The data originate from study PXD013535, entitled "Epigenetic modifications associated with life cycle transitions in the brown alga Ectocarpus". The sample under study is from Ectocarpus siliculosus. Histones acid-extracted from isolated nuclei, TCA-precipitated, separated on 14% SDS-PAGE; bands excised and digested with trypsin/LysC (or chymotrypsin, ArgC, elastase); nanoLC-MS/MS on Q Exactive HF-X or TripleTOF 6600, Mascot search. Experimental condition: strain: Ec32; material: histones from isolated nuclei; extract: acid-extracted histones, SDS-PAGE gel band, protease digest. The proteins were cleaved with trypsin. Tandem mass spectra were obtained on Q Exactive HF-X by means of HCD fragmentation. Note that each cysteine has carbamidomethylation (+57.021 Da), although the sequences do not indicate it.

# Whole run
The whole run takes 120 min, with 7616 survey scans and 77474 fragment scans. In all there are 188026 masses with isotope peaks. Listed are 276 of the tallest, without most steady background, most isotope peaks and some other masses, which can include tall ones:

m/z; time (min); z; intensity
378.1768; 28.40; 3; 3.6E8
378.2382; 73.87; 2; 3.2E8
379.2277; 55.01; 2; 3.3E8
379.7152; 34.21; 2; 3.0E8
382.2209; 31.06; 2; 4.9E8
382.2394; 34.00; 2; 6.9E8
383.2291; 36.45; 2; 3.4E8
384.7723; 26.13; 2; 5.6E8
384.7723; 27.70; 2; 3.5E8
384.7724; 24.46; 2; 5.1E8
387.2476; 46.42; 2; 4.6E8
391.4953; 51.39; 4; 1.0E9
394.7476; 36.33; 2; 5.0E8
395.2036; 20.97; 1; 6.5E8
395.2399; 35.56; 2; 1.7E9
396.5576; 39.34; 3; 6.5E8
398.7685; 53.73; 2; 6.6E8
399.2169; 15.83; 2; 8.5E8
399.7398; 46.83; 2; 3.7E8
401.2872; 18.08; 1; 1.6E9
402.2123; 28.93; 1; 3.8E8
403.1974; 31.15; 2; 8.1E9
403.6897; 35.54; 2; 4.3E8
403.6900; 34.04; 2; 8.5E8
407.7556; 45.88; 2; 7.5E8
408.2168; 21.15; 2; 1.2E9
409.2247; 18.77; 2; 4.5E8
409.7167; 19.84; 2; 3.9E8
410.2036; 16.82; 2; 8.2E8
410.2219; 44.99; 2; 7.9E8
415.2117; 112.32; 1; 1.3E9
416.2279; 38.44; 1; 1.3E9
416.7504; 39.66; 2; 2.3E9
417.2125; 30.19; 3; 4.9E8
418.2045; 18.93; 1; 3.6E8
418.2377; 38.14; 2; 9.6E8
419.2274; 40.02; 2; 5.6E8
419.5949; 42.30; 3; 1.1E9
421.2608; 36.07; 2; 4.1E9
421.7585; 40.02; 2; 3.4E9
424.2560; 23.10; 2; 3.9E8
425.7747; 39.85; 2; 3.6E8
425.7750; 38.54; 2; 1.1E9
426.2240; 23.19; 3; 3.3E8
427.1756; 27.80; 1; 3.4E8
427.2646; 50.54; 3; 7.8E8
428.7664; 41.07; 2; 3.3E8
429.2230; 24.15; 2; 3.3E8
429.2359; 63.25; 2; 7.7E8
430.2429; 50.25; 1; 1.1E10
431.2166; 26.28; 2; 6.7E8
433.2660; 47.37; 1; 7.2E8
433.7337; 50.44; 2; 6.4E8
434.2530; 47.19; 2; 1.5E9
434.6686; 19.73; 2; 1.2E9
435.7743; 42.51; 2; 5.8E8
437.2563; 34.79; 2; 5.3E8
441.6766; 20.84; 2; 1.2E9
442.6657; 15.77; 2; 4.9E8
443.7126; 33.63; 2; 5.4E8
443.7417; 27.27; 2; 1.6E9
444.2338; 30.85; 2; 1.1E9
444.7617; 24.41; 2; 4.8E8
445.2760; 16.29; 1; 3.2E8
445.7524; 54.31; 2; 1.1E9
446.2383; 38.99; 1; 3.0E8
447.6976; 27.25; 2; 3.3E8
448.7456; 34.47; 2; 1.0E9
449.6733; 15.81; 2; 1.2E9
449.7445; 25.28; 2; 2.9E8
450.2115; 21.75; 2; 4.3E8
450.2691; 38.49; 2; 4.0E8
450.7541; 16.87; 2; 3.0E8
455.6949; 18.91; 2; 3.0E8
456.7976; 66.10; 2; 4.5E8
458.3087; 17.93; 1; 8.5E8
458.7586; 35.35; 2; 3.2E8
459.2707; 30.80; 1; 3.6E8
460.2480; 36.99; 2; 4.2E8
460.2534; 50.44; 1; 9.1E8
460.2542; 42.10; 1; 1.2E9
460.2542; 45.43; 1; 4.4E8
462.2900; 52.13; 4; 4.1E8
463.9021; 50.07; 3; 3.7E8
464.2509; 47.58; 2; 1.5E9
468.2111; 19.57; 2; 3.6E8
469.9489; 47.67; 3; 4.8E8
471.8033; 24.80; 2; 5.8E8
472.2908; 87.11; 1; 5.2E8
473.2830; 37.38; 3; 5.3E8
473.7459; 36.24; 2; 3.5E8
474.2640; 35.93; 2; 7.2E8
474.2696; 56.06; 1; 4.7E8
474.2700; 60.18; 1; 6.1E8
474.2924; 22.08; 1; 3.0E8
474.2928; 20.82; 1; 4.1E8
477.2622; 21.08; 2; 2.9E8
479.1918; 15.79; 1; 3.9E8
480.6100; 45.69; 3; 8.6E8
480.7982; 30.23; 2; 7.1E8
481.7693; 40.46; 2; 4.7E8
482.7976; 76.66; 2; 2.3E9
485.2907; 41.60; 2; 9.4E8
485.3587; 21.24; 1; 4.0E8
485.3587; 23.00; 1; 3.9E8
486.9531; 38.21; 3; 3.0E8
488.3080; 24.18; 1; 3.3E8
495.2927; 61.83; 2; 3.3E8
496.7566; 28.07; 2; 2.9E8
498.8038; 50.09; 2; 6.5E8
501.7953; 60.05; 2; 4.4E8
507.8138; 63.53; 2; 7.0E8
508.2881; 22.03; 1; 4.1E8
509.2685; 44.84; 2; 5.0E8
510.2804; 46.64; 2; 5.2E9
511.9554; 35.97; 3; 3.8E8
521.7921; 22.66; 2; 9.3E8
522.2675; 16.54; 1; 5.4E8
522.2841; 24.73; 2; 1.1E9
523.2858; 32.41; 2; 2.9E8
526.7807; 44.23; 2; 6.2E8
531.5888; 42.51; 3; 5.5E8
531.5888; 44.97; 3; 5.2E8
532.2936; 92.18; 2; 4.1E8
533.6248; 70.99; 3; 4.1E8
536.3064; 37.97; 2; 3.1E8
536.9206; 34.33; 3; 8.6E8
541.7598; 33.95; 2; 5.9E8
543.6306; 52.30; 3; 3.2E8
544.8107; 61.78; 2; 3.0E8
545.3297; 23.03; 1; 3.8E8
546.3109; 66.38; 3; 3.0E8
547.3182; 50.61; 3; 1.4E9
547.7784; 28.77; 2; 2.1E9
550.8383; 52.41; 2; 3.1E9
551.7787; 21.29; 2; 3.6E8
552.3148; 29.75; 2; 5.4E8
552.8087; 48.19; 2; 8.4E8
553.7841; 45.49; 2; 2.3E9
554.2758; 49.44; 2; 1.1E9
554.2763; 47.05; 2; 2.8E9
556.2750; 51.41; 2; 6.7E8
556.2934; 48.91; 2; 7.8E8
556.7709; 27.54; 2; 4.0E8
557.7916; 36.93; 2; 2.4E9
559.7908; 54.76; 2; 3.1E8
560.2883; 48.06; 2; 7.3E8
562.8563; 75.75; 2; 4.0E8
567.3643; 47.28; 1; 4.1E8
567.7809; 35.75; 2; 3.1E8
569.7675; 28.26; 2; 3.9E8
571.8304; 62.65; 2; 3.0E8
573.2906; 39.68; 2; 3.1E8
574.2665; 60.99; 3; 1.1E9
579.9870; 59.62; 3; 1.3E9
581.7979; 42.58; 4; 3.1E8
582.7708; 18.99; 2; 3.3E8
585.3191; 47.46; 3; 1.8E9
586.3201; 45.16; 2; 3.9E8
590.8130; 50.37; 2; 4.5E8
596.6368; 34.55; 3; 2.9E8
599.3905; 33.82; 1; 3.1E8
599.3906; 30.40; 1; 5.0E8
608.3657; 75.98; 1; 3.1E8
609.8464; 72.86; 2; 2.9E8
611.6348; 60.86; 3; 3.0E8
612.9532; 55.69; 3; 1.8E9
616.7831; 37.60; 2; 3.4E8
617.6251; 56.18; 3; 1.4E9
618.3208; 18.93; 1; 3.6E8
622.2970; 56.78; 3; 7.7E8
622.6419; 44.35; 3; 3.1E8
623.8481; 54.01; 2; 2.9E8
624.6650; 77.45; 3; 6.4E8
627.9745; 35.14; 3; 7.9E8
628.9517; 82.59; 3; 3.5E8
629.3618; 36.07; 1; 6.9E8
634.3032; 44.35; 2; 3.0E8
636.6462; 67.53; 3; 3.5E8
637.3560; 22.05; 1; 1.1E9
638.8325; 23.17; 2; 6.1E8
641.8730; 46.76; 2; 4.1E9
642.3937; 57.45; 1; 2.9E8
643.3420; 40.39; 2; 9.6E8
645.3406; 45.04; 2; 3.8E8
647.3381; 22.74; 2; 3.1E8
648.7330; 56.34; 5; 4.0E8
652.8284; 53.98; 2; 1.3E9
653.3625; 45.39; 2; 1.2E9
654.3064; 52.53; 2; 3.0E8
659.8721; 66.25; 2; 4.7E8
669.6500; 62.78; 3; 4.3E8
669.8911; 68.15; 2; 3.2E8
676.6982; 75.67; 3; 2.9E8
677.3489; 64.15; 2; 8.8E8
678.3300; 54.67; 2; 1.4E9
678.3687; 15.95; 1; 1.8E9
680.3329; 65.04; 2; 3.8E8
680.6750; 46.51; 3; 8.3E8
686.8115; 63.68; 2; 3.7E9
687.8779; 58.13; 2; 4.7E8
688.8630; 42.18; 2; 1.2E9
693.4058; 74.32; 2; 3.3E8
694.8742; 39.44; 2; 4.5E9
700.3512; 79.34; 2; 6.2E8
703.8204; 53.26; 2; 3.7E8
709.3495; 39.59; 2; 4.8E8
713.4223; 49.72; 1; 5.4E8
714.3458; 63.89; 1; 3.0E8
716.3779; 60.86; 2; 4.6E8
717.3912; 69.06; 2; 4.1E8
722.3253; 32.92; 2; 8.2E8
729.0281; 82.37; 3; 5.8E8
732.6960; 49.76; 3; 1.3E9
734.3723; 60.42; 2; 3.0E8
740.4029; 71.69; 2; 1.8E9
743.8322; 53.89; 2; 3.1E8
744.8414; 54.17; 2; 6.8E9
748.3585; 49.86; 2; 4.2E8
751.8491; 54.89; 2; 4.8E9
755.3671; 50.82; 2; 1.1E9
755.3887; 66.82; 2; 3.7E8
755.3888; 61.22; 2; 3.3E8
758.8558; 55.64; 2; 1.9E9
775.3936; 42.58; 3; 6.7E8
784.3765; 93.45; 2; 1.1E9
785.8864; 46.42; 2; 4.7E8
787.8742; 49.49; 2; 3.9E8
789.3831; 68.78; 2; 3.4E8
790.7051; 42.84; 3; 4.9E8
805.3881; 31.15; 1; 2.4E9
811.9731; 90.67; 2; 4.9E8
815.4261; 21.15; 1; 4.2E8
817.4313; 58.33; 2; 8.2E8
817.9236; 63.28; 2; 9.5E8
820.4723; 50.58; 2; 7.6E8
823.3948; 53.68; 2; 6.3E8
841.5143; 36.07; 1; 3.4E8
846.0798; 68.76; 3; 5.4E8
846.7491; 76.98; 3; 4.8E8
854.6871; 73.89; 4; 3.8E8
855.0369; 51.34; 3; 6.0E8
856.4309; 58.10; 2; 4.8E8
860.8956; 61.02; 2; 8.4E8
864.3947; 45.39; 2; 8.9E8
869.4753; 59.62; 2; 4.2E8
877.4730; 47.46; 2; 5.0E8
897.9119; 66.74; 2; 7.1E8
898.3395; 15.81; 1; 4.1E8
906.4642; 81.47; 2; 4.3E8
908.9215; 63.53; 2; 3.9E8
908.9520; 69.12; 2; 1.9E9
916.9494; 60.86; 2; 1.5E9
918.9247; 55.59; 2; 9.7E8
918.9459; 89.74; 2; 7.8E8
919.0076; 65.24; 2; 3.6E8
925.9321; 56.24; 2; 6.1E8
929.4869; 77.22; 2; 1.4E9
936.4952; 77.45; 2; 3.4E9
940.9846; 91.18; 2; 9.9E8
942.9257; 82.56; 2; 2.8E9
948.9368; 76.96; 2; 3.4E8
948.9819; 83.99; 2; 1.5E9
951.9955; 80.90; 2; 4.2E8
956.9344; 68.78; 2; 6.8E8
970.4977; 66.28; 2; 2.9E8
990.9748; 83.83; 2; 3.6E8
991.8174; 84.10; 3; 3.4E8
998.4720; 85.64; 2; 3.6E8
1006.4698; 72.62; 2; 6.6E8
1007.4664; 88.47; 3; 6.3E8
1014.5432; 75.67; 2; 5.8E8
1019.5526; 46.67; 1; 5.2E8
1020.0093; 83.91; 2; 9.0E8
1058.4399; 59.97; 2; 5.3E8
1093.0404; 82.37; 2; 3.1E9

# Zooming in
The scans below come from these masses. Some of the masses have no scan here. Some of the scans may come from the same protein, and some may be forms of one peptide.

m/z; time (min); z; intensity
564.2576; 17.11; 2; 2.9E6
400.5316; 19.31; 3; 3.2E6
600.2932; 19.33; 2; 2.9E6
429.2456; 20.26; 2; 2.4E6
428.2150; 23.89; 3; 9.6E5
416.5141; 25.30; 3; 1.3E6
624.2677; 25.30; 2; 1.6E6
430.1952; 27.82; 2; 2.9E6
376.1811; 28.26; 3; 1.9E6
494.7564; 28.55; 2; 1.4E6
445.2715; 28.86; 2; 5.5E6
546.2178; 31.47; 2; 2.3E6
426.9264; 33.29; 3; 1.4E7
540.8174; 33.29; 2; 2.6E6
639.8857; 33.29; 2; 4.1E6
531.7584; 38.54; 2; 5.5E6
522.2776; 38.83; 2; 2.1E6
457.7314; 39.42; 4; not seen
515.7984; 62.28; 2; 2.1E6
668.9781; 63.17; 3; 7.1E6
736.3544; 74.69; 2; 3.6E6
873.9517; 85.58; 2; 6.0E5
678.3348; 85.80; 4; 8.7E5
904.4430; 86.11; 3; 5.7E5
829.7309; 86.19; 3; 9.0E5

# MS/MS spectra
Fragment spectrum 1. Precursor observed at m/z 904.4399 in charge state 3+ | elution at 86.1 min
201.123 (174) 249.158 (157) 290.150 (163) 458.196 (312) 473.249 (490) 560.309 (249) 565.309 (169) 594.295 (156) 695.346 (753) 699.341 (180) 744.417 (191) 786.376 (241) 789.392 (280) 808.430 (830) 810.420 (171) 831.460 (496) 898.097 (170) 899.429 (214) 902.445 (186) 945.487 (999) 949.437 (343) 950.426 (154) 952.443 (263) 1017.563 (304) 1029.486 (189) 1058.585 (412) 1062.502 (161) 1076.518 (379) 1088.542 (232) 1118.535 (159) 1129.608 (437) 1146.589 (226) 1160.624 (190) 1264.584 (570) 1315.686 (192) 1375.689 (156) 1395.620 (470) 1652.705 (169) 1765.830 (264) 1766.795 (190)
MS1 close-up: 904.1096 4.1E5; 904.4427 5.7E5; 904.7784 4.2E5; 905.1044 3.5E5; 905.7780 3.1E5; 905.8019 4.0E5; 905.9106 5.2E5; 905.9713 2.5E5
Fragment ions:
m/z 201.12: int. LS
m/z 458.20: b(4)
m/z 473.25: y(8)++
m/z 565.31: y(10)++
m/z 594.30: y(5)
m/z 695.35: y(6)
m/z 699.34: b(6)
m/z 786.38: b(7)
m/z 808.43: y(7)
m/z 898.10: precursor-H2O+++
m/z 945.49: y(8)
m/z 949.44: b(8)
m/z 1058.59: y(9)
m/z 1118.54: y(19)-NH3++
m/z 1129.61: y(10)
m/z 1264.58: b(11)
m/z 1315.69: y(11)
m/z 1395.62: b(12)
m/z 1765.83: b(15)
Suggested sequence: RADDQLSYLSDMWALHITNTGFR via the M+1 peak (0.99)
Source protein: Uncharacterized protein (Esi_0046_0088, D7G1X6)

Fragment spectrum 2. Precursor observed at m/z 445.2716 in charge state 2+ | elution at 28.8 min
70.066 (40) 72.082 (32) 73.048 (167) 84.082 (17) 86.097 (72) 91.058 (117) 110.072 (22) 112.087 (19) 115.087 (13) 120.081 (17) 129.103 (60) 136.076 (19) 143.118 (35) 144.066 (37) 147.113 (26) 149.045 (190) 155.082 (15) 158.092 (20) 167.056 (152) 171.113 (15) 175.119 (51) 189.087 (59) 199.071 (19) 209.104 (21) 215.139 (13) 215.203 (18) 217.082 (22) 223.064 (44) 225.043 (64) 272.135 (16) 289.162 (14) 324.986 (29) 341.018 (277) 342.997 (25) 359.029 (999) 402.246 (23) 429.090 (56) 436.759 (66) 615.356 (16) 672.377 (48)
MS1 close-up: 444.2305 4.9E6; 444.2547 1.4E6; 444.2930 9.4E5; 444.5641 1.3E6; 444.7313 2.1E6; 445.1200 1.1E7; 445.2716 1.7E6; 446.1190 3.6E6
Fragment ions:
m/z 72.08: immonium V
m/z 112.09: immonium R-NH3
m/z 120.08: immonium F
m/z 158.09: y(1)-NH3
m/z 175.12: y(1)
m/z 272.14: y(3)-NH3
m/z 289.16: y(3)
m/z 436.76: precursor-NH3++
Suggested sequence: RVVVFGGR (0.90)
Source protein: Uncharacterized protein (Esi_0046_0088, D7G1X6)

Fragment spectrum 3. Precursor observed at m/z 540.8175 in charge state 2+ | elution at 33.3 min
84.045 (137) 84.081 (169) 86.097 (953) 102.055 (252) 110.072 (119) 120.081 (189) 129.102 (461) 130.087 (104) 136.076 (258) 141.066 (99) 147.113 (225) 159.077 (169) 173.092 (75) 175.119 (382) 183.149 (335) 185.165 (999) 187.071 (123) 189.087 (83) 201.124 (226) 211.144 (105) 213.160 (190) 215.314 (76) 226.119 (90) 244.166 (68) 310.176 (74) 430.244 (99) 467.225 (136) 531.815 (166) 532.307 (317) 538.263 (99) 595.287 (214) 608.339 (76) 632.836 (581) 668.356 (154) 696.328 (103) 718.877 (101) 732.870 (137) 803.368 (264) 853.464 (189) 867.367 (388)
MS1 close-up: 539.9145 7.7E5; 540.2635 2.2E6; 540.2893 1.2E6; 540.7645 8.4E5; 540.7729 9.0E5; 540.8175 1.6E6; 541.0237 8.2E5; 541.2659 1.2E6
Fragment ions:
m/z 84.05: immonium Q-NH3
m/z 86.10: immonium L/I
m/z 175.12: y(1)
m/z 183.15: a(2)
m/z 211.14: b(2)
m/z 430.24: y(4)
m/z 531.82: precursor-H2O++
m/z 532.31: precursor-NH3++
m/z 853.46: y(8)-NH3
Suggested sequence: PIGQVRPSAR (0.55)
Source protein: Uncharacterized protein (Esi_0046_0088, D7G1X6), if the peptide is right

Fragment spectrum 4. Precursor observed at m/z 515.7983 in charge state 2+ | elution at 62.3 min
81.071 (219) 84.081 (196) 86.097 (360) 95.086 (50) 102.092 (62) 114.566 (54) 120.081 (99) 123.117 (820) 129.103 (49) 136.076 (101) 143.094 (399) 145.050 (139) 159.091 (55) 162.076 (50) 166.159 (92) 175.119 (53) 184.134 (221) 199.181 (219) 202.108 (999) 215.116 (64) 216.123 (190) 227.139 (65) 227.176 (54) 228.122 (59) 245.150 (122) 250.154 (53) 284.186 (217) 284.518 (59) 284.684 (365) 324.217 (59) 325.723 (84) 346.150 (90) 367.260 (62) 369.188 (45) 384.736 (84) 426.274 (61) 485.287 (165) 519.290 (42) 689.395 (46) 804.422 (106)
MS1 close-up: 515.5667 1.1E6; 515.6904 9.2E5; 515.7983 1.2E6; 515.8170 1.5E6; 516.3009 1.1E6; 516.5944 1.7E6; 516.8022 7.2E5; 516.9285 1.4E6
Fragment ions:
m/z 86.10: immonium L/I
m/z 175.12: y(1)
m/z 199.18: a(2)
m/z 227.18: b(2)
m/z 519.29: y(5)
m/z 689.40: y(7)
m/z 804.42: y(8)
Suggested sequence: LLDGLSLGSR (0.90)
Source protein: Uncharacterized protein (Esi_0104_0073, D7FH24)

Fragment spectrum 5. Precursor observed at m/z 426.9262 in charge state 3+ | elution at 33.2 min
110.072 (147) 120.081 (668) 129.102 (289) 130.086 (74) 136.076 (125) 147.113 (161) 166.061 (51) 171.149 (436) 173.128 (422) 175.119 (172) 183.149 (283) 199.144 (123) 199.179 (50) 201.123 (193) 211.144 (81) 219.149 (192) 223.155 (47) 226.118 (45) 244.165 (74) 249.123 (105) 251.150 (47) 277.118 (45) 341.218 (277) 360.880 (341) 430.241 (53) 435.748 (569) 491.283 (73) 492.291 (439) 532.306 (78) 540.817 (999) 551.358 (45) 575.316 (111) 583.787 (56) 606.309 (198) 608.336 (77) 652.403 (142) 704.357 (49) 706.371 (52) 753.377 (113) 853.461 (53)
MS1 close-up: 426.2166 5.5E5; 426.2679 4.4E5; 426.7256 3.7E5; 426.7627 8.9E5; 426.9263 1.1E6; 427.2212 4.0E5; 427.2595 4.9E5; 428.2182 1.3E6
Fragment ions:
m/z 171.15: a(2)
m/z 175.12: y(1)
m/z 199.14: b(2)
m/z 360.88: y(10)+++
m/z 430.24: y(4)
m/z 435.75: y(8)++
m/z 492.29: y(9)++
m/z 532.31: y(10)-NH3++
m/z 540.82: y(10)++
m/z 853.46: y(8)-NH3
Suggested sequence: VVPIGQVRPSAR (0.90)
Source protein: Uncharacterized protein (Esi_0046_0088, D7G1X6)

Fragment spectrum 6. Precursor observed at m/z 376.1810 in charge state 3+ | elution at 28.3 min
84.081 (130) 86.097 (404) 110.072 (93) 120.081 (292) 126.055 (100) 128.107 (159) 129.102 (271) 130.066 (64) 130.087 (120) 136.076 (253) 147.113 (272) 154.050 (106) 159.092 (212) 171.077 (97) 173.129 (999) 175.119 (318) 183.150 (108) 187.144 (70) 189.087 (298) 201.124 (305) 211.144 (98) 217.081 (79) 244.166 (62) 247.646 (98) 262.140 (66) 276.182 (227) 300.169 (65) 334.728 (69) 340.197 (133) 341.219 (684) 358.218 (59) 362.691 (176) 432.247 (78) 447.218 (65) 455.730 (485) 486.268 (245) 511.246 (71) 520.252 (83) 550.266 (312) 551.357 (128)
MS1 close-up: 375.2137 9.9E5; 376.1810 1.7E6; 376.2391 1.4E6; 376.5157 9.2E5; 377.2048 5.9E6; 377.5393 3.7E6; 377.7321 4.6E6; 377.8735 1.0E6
Fragment ions:
m/z 136.08: immonium Y
m/z 159.09: immonium W
m/z 175.12: y(1)
m/z 189.09: a(2)
m/z 217.08: b(2)
m/z 247.65: y(3)++
m/z 362.69: y(5)++
m/z 447.22: y(6)-NH3++
m/z 455.73: y(6)++
m/z 511.25: y(7)-H2O++
m/z 520.25: y(7)++
m/z 550.27: int. TEYR
Suggested sequence: SEWTEYRR (0.99)
Source protein: Uncharacterized protein (Esi_0046_0088, D7G1X6)

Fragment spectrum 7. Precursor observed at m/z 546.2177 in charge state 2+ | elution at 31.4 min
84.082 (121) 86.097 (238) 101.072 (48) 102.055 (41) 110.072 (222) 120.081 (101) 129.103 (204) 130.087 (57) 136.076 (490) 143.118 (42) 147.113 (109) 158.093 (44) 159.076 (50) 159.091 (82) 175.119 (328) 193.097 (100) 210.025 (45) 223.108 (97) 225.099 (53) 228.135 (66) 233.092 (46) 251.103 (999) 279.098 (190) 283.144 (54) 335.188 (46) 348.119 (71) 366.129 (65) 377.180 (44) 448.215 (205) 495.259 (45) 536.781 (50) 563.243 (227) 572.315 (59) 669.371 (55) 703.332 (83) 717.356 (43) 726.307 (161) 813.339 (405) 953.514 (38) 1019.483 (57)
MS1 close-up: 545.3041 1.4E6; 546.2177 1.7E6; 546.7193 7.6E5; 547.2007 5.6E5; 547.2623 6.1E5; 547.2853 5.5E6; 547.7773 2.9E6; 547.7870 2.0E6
Fragment ions:
m/z 136.08: immonium Y
m/z 158.09: y(1)-NH3
m/z 159.08: int. AS
m/z 175.12: y(1)
m/z 251.10: a(2)
m/z 279.10: b(2)
m/z 348.12: b(3)-H2O
m/z 366.13: b(3)
m/z 377.18: y(3)
m/z 448.22: y(4)
m/z 563.24: y(5)
m/z 726.31: y(6)
m/z 813.34: y(7)
Suggested sequence: DYSYDASDR (0.99)
Source protein: Uncharacterized protein (Esi_0046_0088, D7G1X6)

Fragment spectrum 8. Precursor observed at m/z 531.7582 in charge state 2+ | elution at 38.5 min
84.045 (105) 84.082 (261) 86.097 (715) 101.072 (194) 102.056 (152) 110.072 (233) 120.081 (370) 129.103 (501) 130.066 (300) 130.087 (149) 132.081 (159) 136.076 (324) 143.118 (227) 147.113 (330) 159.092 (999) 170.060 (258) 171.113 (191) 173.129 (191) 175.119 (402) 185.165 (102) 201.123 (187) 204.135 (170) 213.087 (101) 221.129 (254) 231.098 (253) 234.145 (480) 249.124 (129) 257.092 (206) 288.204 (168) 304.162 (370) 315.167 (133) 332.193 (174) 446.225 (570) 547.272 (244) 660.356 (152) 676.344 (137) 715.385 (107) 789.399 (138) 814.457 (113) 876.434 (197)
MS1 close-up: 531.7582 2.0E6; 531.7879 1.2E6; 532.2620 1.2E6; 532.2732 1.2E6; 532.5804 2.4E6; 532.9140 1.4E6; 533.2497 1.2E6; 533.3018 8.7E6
Fragment ions:
m/z 84.05: immonium E-H2O
m/z 84.08: immonium K-NH3
m/z 86.10: immonium L/I
m/z 102.06: immonium E
m/z 129.10: y(1)-H2O
m/z 130.09: y(1)-NH3
m/z 147.11: y(1)
m/z 159.09: immonium W
m/z 234.15: y(2)
m/z 446.23: y(4)
m/z 547.27: y(5)
m/z 660.36: y(6)
m/z 789.40: y(7)
m/z 876.43: y(8)
Suggested sequence: WSEITPDSK (0.99)
Source protein: Uncharacterized protein (Esi_0046_0088, D7G1X6)

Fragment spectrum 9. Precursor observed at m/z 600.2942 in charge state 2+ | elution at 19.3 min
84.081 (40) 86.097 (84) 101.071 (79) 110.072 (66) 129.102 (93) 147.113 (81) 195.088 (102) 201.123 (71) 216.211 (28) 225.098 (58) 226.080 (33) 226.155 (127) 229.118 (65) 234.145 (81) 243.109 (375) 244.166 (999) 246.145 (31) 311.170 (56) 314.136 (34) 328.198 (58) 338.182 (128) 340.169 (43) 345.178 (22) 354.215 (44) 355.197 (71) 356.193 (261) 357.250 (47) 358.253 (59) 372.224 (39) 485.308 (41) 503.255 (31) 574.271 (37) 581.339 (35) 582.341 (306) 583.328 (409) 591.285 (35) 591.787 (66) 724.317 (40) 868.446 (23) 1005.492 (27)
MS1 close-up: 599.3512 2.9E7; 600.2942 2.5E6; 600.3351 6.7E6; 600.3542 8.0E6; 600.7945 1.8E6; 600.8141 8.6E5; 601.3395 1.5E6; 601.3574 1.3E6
Fragment ions:
m/z 84.08: immonium K-NH3
m/z 86.10: immonium L/I
m/z 110.07: immonium H
m/z 129.10: y(1)-H2O
m/z 147.11: y(1)
m/z 195.09: b(2)
m/z 234.15: y(2)
m/z 311.17: y(5)-H2O++
m/z 314.14: b(3)-H2O
m/z 345.18: y(3)-H2O
m/z 503.26: y(9)++
m/z 591.29: precursor-H2O++
m/z 591.79: precursor-NH3++
m/z 724.32: b(7)
m/z 868.45: y(8)
m/z 1005.49: y(9)
Suggested sequence: HGHASAYIESK (0.99)
Source protein: Uncharacterized protein (Esi_0046_0088, D7G1X6)

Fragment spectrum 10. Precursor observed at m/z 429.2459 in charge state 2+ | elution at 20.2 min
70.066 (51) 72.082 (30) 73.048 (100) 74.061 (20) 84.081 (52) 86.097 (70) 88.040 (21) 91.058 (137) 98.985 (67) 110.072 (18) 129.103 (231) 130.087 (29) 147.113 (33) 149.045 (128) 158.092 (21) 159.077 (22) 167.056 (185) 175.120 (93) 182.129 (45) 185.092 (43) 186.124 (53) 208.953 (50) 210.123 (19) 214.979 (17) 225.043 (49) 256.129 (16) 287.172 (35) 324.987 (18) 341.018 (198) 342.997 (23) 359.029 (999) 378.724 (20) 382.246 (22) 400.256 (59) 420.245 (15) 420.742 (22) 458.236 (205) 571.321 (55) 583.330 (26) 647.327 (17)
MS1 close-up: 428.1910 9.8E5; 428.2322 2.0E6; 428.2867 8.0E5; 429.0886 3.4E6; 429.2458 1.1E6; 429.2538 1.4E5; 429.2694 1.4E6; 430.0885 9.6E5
Fragment ions:
m/z 70.07: immonium P
m/z 74.06: a(1)
m/z 84.08: immonium K-NH3
m/z 86.10: immonium L/I
m/z 158.09: y(1)-NH3
m/z 159.08: b(2)
m/z 175.12: y(1)
m/z 287.17: b(3)
m/z 378.72: y(7)++
m/z 382.25: b(4)-H2O
m/z 400.26: b(4)
m/z 420.25: precursor-H2O++
m/z 458.24: y(4)
m/z 571.32: y(5)
Suggested sequence: TGKLPGER (0.98)
Source protein: Uncharacterized protein (Esi_0046_0088, D7G1X6)

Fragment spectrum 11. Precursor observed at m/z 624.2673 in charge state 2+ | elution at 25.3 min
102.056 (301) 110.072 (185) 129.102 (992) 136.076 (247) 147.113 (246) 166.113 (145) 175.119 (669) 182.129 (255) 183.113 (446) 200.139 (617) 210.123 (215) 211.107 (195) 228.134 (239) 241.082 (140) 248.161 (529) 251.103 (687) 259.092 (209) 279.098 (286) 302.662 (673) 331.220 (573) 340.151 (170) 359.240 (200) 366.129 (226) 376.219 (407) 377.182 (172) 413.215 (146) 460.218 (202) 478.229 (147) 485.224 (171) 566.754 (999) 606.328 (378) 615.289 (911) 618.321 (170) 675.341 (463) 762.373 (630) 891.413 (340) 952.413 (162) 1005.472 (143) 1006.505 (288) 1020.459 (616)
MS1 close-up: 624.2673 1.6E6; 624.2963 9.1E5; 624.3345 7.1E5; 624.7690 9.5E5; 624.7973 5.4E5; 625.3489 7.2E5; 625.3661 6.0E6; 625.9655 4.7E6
Relative to scan 7, the neutral mass is about 156.10 Da heavier. The peaks in common include that scan's b(2), b(3) and y(1).
Fragment ions:
m/z 136.08: immonium Y
m/z 175.12: y(1)
m/z 251.10: a(2)
m/z 279.10: b(2)
m/z 302.66: y(5)++
m/z 331.22: y(2)
m/z 366.13: b(3)
m/z 485.22: y(8)++
m/z 566.75: y(9)++
m/z 952.41: y(8)-NH3
Suggested sequence: DYSYDASDRR (0.99)
Source protein: Uncharacterized protein (Esi_0046_0088, D7G1X6)
Further peaks fit a co-eluting peptide: QVEESGGSDAIR, 2+, precursor 624.30. Ions: b(2) 228.13, y(3) 359.24, y(6) 618.32, y(7) 675.34, y(8) 762.37, y(9) 891.41, y(10) 1020.46

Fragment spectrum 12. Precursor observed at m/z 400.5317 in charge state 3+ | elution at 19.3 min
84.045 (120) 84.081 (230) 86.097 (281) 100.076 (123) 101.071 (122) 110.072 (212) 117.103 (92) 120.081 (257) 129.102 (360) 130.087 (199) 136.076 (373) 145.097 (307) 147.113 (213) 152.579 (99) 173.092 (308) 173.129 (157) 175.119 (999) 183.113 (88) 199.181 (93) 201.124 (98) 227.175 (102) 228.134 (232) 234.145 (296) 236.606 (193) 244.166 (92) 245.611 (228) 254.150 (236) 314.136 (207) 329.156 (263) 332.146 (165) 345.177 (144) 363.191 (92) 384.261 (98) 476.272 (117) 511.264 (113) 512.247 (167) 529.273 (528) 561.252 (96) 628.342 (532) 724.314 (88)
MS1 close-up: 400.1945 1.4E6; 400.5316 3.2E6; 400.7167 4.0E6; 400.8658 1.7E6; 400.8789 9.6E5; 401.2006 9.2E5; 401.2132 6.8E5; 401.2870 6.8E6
Same neutral mass as scan 9, in a different charge state and at about the same time. Shared peaks include scan 9's b(7), y(1) and y(2).
Fragment ions:
m/z 84.05: immonium E-H2O
m/z 84.08: immonium K-NH3
m/z 86.10: immonium L/I
m/z 110.07: immonium H
m/z 129.10: y(1)-H2O
m/z 130.09: y(1)-NH3
m/z 136.08: immonium Y
m/z 147.11: y(1)
m/z 173.09: y(3)-H2O++
m/z 234.15: y(2)
m/z 236.61: b(5)-H2O++
m/z 245.61: b(5)++
m/z 314.14: b(3)-H2O
m/z 332.15: b(3)
m/z 345.18: y(3)-H2O
m/z 363.19: y(3)
m/z 476.27: y(4)
m/z 561.25: b(6)
m/z 724.31: b(7)
Suggested sequence: HGHASAYIESK (0.99)
Source protein: Uncharacterized protein (Esi_0046_0088, D7G1X6)

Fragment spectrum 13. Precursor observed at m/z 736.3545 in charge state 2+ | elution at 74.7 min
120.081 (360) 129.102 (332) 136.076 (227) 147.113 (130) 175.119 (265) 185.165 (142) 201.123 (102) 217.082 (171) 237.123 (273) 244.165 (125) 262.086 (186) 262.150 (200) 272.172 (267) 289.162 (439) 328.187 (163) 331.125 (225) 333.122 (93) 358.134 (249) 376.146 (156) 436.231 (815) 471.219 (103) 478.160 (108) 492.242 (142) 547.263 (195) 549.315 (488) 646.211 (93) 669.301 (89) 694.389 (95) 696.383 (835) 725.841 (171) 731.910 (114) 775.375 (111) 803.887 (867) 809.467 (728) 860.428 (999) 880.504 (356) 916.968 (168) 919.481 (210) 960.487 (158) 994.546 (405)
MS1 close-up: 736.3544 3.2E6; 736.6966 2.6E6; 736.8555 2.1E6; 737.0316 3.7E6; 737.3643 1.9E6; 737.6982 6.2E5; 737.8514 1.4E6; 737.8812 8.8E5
Fragment ions:
m/z 120.08: immonium F
m/z 175.12: y(1)
m/z 217.08: b(2)
m/z 262.09: int. NM(+15.99)
m/z 289.16: y(3)
m/z 331.13: b(3)
m/z 333.12: int. M(+15.99)NA
m/z 436.23: y(4)
m/z 478.16: b(4)
m/z 549.32: y(5)
m/z 646.21: b(6)-NH3
m/z 696.38: y(6)
m/z 809.47: y(7)
m/z 880.50: y(8)
m/z 994.55: y(9)
Suggested sequence: TDNM(+15.99)NALFIFGGR (0.99)
Source protein: Uncharacterized protein (Esi_0046_0088, D7G1X6)

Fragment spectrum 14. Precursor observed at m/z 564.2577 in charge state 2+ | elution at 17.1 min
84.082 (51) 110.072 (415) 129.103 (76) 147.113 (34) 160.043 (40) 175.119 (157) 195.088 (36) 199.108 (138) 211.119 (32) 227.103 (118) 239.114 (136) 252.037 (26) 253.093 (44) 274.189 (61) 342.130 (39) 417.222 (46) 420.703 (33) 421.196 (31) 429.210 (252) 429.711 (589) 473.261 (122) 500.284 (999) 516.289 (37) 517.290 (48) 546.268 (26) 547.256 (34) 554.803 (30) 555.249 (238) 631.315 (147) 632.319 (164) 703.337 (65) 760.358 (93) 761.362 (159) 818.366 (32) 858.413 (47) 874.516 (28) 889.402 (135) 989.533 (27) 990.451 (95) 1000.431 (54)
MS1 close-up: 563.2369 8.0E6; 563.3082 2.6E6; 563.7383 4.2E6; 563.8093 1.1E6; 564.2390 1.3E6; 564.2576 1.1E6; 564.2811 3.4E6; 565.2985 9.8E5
Fragment ions:
m/z 110.07: immonium H
m/z 175.12: y(1)
m/z 211.12: a(2)
m/z 239.11: b(2)
m/z 274.19: y(2)
m/z 555.25: precursor-H2O++
m/z 703.34: y(6)
m/z 818.37: y(7)
m/z 889.40: y(8)
m/z 990.45: y(9)
Suggested sequence: HTADGENEVR (0.99)
Source protein: Uncharacterized protein (Esi_0046_0088, D7G1X6)

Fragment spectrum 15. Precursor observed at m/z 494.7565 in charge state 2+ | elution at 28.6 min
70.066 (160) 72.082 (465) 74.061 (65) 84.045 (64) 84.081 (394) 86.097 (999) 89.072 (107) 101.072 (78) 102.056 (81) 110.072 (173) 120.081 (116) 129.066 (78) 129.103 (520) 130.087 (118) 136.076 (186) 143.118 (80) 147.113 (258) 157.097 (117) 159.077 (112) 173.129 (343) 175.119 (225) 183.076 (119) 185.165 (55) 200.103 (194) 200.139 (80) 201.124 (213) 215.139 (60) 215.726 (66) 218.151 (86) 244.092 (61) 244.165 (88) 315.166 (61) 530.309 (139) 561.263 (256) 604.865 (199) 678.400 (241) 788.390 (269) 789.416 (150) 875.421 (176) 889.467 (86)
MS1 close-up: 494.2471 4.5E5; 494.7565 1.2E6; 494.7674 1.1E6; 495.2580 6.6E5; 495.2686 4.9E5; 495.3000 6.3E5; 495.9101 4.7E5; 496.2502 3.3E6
Fragment ions:
m/z 84.05: immonium E-H2O
m/z 86.10: immonium L/I
m/z 102.06: immonium E
m/z 173.13: a(2)
m/z 175.12: y(1)
m/z 201.12: b(2)
m/z 315.17: b(4)
m/z 561.26: y(5)
m/z 788.39: y(8)
m/z 875.42: y(9)
Suggested sequence: LSGGLGAEER (0.99)
Source protein: Uncharacterized protein (Esi_0104_0073, D7FH24)

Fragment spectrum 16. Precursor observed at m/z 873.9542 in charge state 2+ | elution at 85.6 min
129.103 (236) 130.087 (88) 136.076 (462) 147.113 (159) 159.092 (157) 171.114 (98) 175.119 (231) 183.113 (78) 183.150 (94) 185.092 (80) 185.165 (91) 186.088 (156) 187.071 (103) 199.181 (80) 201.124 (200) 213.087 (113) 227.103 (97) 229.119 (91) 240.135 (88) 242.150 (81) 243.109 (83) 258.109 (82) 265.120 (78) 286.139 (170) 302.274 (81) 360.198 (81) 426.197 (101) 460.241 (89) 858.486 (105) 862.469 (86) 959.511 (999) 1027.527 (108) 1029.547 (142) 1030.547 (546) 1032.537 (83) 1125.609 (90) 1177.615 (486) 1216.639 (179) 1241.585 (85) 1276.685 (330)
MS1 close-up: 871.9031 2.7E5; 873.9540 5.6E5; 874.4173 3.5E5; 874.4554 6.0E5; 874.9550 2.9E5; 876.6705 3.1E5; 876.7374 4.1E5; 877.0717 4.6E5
Fragment ions:
m/z 159.09: immonium W
m/z 175.12: y(1)
m/z 186.09: b(2)
m/z 187.07: int. GE
m/z 201.12: int. EV-CO
m/z 229.12: int. EV
m/z 243.11: b(3)
m/z 286.14: int. GEV
m/z 959.51: y(8)
m/z 1030.55: y(9)
m/z 1177.62: y(10)
m/z 1276.69: y(11)
Suggested sequence: GQGEVVFAPPTFVGWR (0.99)
Source protein: Uncharacterized protein (Esi_0104_0073, D7FH24)

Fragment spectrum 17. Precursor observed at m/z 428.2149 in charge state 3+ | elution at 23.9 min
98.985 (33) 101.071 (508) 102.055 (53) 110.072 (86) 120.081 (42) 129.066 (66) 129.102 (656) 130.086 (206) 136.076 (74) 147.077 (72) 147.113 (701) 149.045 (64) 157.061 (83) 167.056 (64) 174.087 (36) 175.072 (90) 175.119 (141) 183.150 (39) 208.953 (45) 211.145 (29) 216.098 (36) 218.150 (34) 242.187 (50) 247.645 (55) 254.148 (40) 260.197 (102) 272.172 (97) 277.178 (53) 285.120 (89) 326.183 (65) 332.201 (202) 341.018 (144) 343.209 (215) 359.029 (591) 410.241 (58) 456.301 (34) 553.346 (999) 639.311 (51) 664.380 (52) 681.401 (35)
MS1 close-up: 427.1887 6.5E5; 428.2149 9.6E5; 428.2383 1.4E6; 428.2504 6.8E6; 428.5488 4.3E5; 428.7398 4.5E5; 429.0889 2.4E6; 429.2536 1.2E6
Fragment ions: none
Suggested sequence: unknown

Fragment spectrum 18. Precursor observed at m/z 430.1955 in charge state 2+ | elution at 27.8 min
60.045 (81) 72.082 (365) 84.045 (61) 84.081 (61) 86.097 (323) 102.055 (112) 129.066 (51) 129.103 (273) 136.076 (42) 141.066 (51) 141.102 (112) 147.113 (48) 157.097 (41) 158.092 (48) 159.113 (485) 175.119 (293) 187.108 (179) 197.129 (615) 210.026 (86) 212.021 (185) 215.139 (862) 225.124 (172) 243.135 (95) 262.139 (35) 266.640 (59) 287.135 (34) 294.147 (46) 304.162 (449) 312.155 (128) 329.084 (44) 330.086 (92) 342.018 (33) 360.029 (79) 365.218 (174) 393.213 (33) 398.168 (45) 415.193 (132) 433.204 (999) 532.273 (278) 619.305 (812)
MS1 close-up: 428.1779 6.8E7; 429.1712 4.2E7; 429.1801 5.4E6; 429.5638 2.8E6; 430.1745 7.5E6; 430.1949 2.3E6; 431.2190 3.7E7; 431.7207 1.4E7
Fragment ions: none
Suggested sequence: unassigned

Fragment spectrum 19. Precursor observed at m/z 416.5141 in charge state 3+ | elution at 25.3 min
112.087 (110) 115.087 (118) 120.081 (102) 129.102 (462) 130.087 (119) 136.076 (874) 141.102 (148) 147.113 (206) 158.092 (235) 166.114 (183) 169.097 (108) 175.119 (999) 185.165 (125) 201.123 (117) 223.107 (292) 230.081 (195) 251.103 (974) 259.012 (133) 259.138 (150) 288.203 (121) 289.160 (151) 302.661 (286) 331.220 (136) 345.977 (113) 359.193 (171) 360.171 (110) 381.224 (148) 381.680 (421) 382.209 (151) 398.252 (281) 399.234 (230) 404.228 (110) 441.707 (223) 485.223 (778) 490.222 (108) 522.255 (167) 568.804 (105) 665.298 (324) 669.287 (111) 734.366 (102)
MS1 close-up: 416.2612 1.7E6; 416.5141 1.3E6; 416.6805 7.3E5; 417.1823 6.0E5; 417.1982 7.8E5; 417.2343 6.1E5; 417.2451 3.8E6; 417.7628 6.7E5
Same neutral mass as scan 11, at another charge and at about the same time. Shared peaks include that scan's y(1), y(2), y(5)++ and y(8)++.
Fragment ions:
m/z 112.09: immonium R-NH3
m/z 136.08: immonium Y
m/z 158.09: y(1)-NH3
m/z 166.11: y(2)++
m/z 175.12: y(1)
m/z 251.10: a(2)
m/z 302.66: y(5)++
m/z 331.22: y(2)
m/z 360.17: y(6)++
m/z 441.71: y(7)++
m/z 485.22: y(8)++
Suggested sequence: DYSYDASDRR (0.99)
Source protein: Uncharacterized protein (Esi_0046_0088, D7G1X6)

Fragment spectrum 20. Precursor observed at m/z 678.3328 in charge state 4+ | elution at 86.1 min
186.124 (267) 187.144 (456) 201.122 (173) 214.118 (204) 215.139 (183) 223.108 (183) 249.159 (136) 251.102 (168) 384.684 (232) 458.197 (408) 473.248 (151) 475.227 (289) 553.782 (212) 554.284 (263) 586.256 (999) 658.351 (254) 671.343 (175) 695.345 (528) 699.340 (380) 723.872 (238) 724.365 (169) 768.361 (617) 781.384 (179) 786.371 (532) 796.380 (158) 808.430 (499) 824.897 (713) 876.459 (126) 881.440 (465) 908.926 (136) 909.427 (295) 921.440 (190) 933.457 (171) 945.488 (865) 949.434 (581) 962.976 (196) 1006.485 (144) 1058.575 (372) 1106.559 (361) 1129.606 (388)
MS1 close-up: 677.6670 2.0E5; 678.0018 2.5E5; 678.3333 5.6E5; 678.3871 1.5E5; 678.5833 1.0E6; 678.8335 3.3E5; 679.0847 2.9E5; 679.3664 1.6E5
Fragment ions:
m/z 187.14: int. IT-CO
m/z 201.12: int. LS
m/z 215.14: int. IT
m/z 223.11: int. SY-CO
m/z 251.10: int. SY
m/z 384.68: b(7)-H2O++
m/z 458.20: b(4)
m/z 473.25: y(8)++
m/z 475.23: b(8)++
m/z 586.26: b(5)
m/z 658.35: y(11)++
m/z 671.34: a(6)
m/z 695.35: y(6)
m/z 699.34: b(6)
m/z 723.87: y(12)++
m/z 768.36: b(7)-H2O
m/z 781.38: y(13)++
m/z 786.37: b(7)
m/z 808.43: y(7)
m/z 824.90: y(14)++
m/z 881.44: y(15)++
m/z 921.44: a(8)
m/z 945.49: y(8)
m/z 949.43: b(8)
m/z 962.98: y(16)++
m/z 1006.49: y(17)++
m/z 1058.58: y(9)
m/z 1129.61: y(10)
Suggested sequence: RADDQLSYLSDMWALHITNTGFR (0.99)
Source protein: Uncharacterized protein (Esi_0046_0088, D7G1X6)

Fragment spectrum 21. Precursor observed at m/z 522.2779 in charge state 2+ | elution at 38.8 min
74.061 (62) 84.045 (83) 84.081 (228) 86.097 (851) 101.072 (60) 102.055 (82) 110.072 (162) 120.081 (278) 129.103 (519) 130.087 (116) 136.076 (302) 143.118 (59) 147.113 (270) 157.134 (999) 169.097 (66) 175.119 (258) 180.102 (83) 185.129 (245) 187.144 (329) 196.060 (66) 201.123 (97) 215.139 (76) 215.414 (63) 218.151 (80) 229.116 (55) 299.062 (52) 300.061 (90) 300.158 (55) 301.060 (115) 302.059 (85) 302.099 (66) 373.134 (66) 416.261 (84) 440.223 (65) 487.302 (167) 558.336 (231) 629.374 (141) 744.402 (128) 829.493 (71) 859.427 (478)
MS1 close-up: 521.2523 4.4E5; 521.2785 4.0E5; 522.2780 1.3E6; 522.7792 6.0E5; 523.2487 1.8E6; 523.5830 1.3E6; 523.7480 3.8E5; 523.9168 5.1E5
Fragment ions:
m/z 86.10: immonium L/I
m/z 157.13: a(2)
m/z 175.12: y(1)
m/z 185.13: b(2)
m/z 300.16: b(3)
m/z 302.10: int. DDA
m/z 373.13: int. DDAA
m/z 416.26: y(4)
m/z 487.30: y(5)
m/z 558.34: y(6)
m/z 629.37: y(7)
m/z 744.40: y(8)
m/z 859.43: y(9)
Suggested sequence: AIDDAAAAAVR (0.99)
Source protein: Uncharacterized protein (Esi_0104_0073, D7FH24)

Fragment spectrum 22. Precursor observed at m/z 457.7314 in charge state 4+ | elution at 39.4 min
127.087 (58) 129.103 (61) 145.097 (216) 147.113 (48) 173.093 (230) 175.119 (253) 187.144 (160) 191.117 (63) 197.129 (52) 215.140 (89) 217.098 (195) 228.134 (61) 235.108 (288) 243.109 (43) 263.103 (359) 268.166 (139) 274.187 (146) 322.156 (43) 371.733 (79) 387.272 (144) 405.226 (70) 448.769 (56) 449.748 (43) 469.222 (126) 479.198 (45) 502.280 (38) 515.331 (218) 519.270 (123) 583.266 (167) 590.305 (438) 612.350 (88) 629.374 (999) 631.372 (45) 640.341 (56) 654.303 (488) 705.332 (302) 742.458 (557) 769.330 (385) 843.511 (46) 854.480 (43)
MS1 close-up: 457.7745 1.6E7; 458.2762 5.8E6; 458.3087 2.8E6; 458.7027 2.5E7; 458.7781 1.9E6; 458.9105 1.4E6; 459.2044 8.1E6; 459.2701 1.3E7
Fragment ions: none
Suggested sequence: unassigned

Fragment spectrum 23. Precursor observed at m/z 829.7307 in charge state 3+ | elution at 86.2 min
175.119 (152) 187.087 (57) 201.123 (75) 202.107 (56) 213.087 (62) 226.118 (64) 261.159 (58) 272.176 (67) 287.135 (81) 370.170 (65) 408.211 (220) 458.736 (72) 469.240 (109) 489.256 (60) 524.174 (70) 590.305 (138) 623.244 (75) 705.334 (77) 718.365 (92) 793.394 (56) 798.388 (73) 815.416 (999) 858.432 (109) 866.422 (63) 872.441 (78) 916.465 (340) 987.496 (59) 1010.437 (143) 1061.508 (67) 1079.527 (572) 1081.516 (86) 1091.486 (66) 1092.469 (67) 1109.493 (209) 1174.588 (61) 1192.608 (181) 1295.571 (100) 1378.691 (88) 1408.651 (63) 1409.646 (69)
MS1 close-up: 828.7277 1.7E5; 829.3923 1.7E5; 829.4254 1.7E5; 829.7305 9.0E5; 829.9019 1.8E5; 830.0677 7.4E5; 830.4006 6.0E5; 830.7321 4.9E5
Fragment ions:
m/z 175.12: y(1)
m/z 201.12: int. TV
m/z 226.12: int. PQ
m/z 287.14: b(3)
m/z 370.17: b(4)-H2O
m/z 408.21: y(7)++
m/z 458.74: y(8)++
m/z 469.24: b(5)-H2O
m/z 489.26: y(4)
m/z 590.31: y(5)
m/z 718.37: y(6)
m/z 798.39: y(7)-NH3
m/z 815.42: y(7)
m/z 916.47: y(8)
m/z 1061.51: y(9)-H2O
m/z 1079.53: y(9)
m/z 1091.49: b(10)-H2O
m/z 1092.47: b(10)-NH3
m/z 1109.49: b(10)
m/z 1192.61: y(10)
m/z 1295.57: b(11)
m/z 1378.69: y(11)
m/z 1408.65: b(12)
m/z 1409.65: b(12) isotope
Suggested sequence: TGQTVFM(+15.99)NDVWLYTPQTGAWR (0.99)
Source protein: Uncharacterized protein (Esi_0046_0088, D7G1X6)

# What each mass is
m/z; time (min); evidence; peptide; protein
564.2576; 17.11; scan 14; HTADGENEVR; Uncharacterized protein (D7G1X6)
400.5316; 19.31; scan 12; HGHASAYIESK; Uncharacterized protein (D7G1X6)
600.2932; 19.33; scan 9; HGHASAYIESK; Uncharacterized protein (D7G1X6)
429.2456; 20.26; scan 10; TGKLPGER; Uncharacterized protein (D7G1X6)
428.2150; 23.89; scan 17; no label; -
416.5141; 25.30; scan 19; DYSYDASDRR; Uncharacterized protein (D7G1X6)
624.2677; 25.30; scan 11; DYSYDASDRR; Uncharacterized protein (D7G1X6)
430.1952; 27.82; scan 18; no label; -
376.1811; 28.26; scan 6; SEWTEYRR; Uncharacterized protein (D7G1X6)
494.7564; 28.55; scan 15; LSGGLGAEER; Uncharacterized protein (D7FH24)
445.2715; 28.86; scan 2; RVVVFGGR; Uncharacterized protein (D7G1X6)
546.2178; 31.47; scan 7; DYSYDASDR; Uncharacterized protein (D7G1X6)
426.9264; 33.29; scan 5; VVPIGQVRPSAR; Uncharacterized protein (D7G1X6)
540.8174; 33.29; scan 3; PIGQVRPSAR (uncertain); Uncharacterized protein (D7G1X6), if the peptide is right
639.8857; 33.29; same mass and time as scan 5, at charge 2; VVPIGQVRPSAR; Uncharacterized protein (D7G1X6)
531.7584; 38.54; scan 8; WSEITPDSK; Uncharacterized protein (D7G1X6)
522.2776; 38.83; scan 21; AIDDAAAAAVR; Uncharacterized protein (D7FH24)
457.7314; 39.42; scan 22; no label; -
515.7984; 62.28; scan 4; LLDGLSLGSR; Uncharacterized protein (D7FH24)
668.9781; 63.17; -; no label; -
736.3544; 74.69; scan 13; TDNM(+15.99)NALFIFGGR; Uncharacterized protein (D7G1X6)
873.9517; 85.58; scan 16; GQGEVVFAPPTFVGWR; Uncharacterized protein (D7FH24)
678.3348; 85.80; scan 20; RADDQLSYLSDMWALHITNTGFR; Uncharacterized protein (D7G1X6)
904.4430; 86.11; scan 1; RADDQLSYLSDMWALHITNTGFR via the M+1 peak; Uncharacterized protein (D7G1X6)
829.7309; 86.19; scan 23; TGQTVFM(+15.99)NDVWLYTPQTGAWR; Uncharacterized protein (D7G1X6)

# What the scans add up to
- Scans 1, 2, 5, 6, 7, 8, 9, 10, 11, 12, 13, 14, 19, 20 and 23: 12 peptides of Uncharacterized protein (Esi_0046_0088, D7G1X6). These scans cover residues 36-43, 51-73, 77-88, 138-163, 232-241, 299-322, 344-352 and 389-409 of its 415 residues. Scan 3 may belong here too.
- Scans 4, 15, 16 and 21: 4 peptides of Uncharacterized protein (Esi_0104_0073, D7FH24). These scans cover residues 1137-1152, 1221-1230, 1271-1280 and 1290-1300 of its 1363 residues.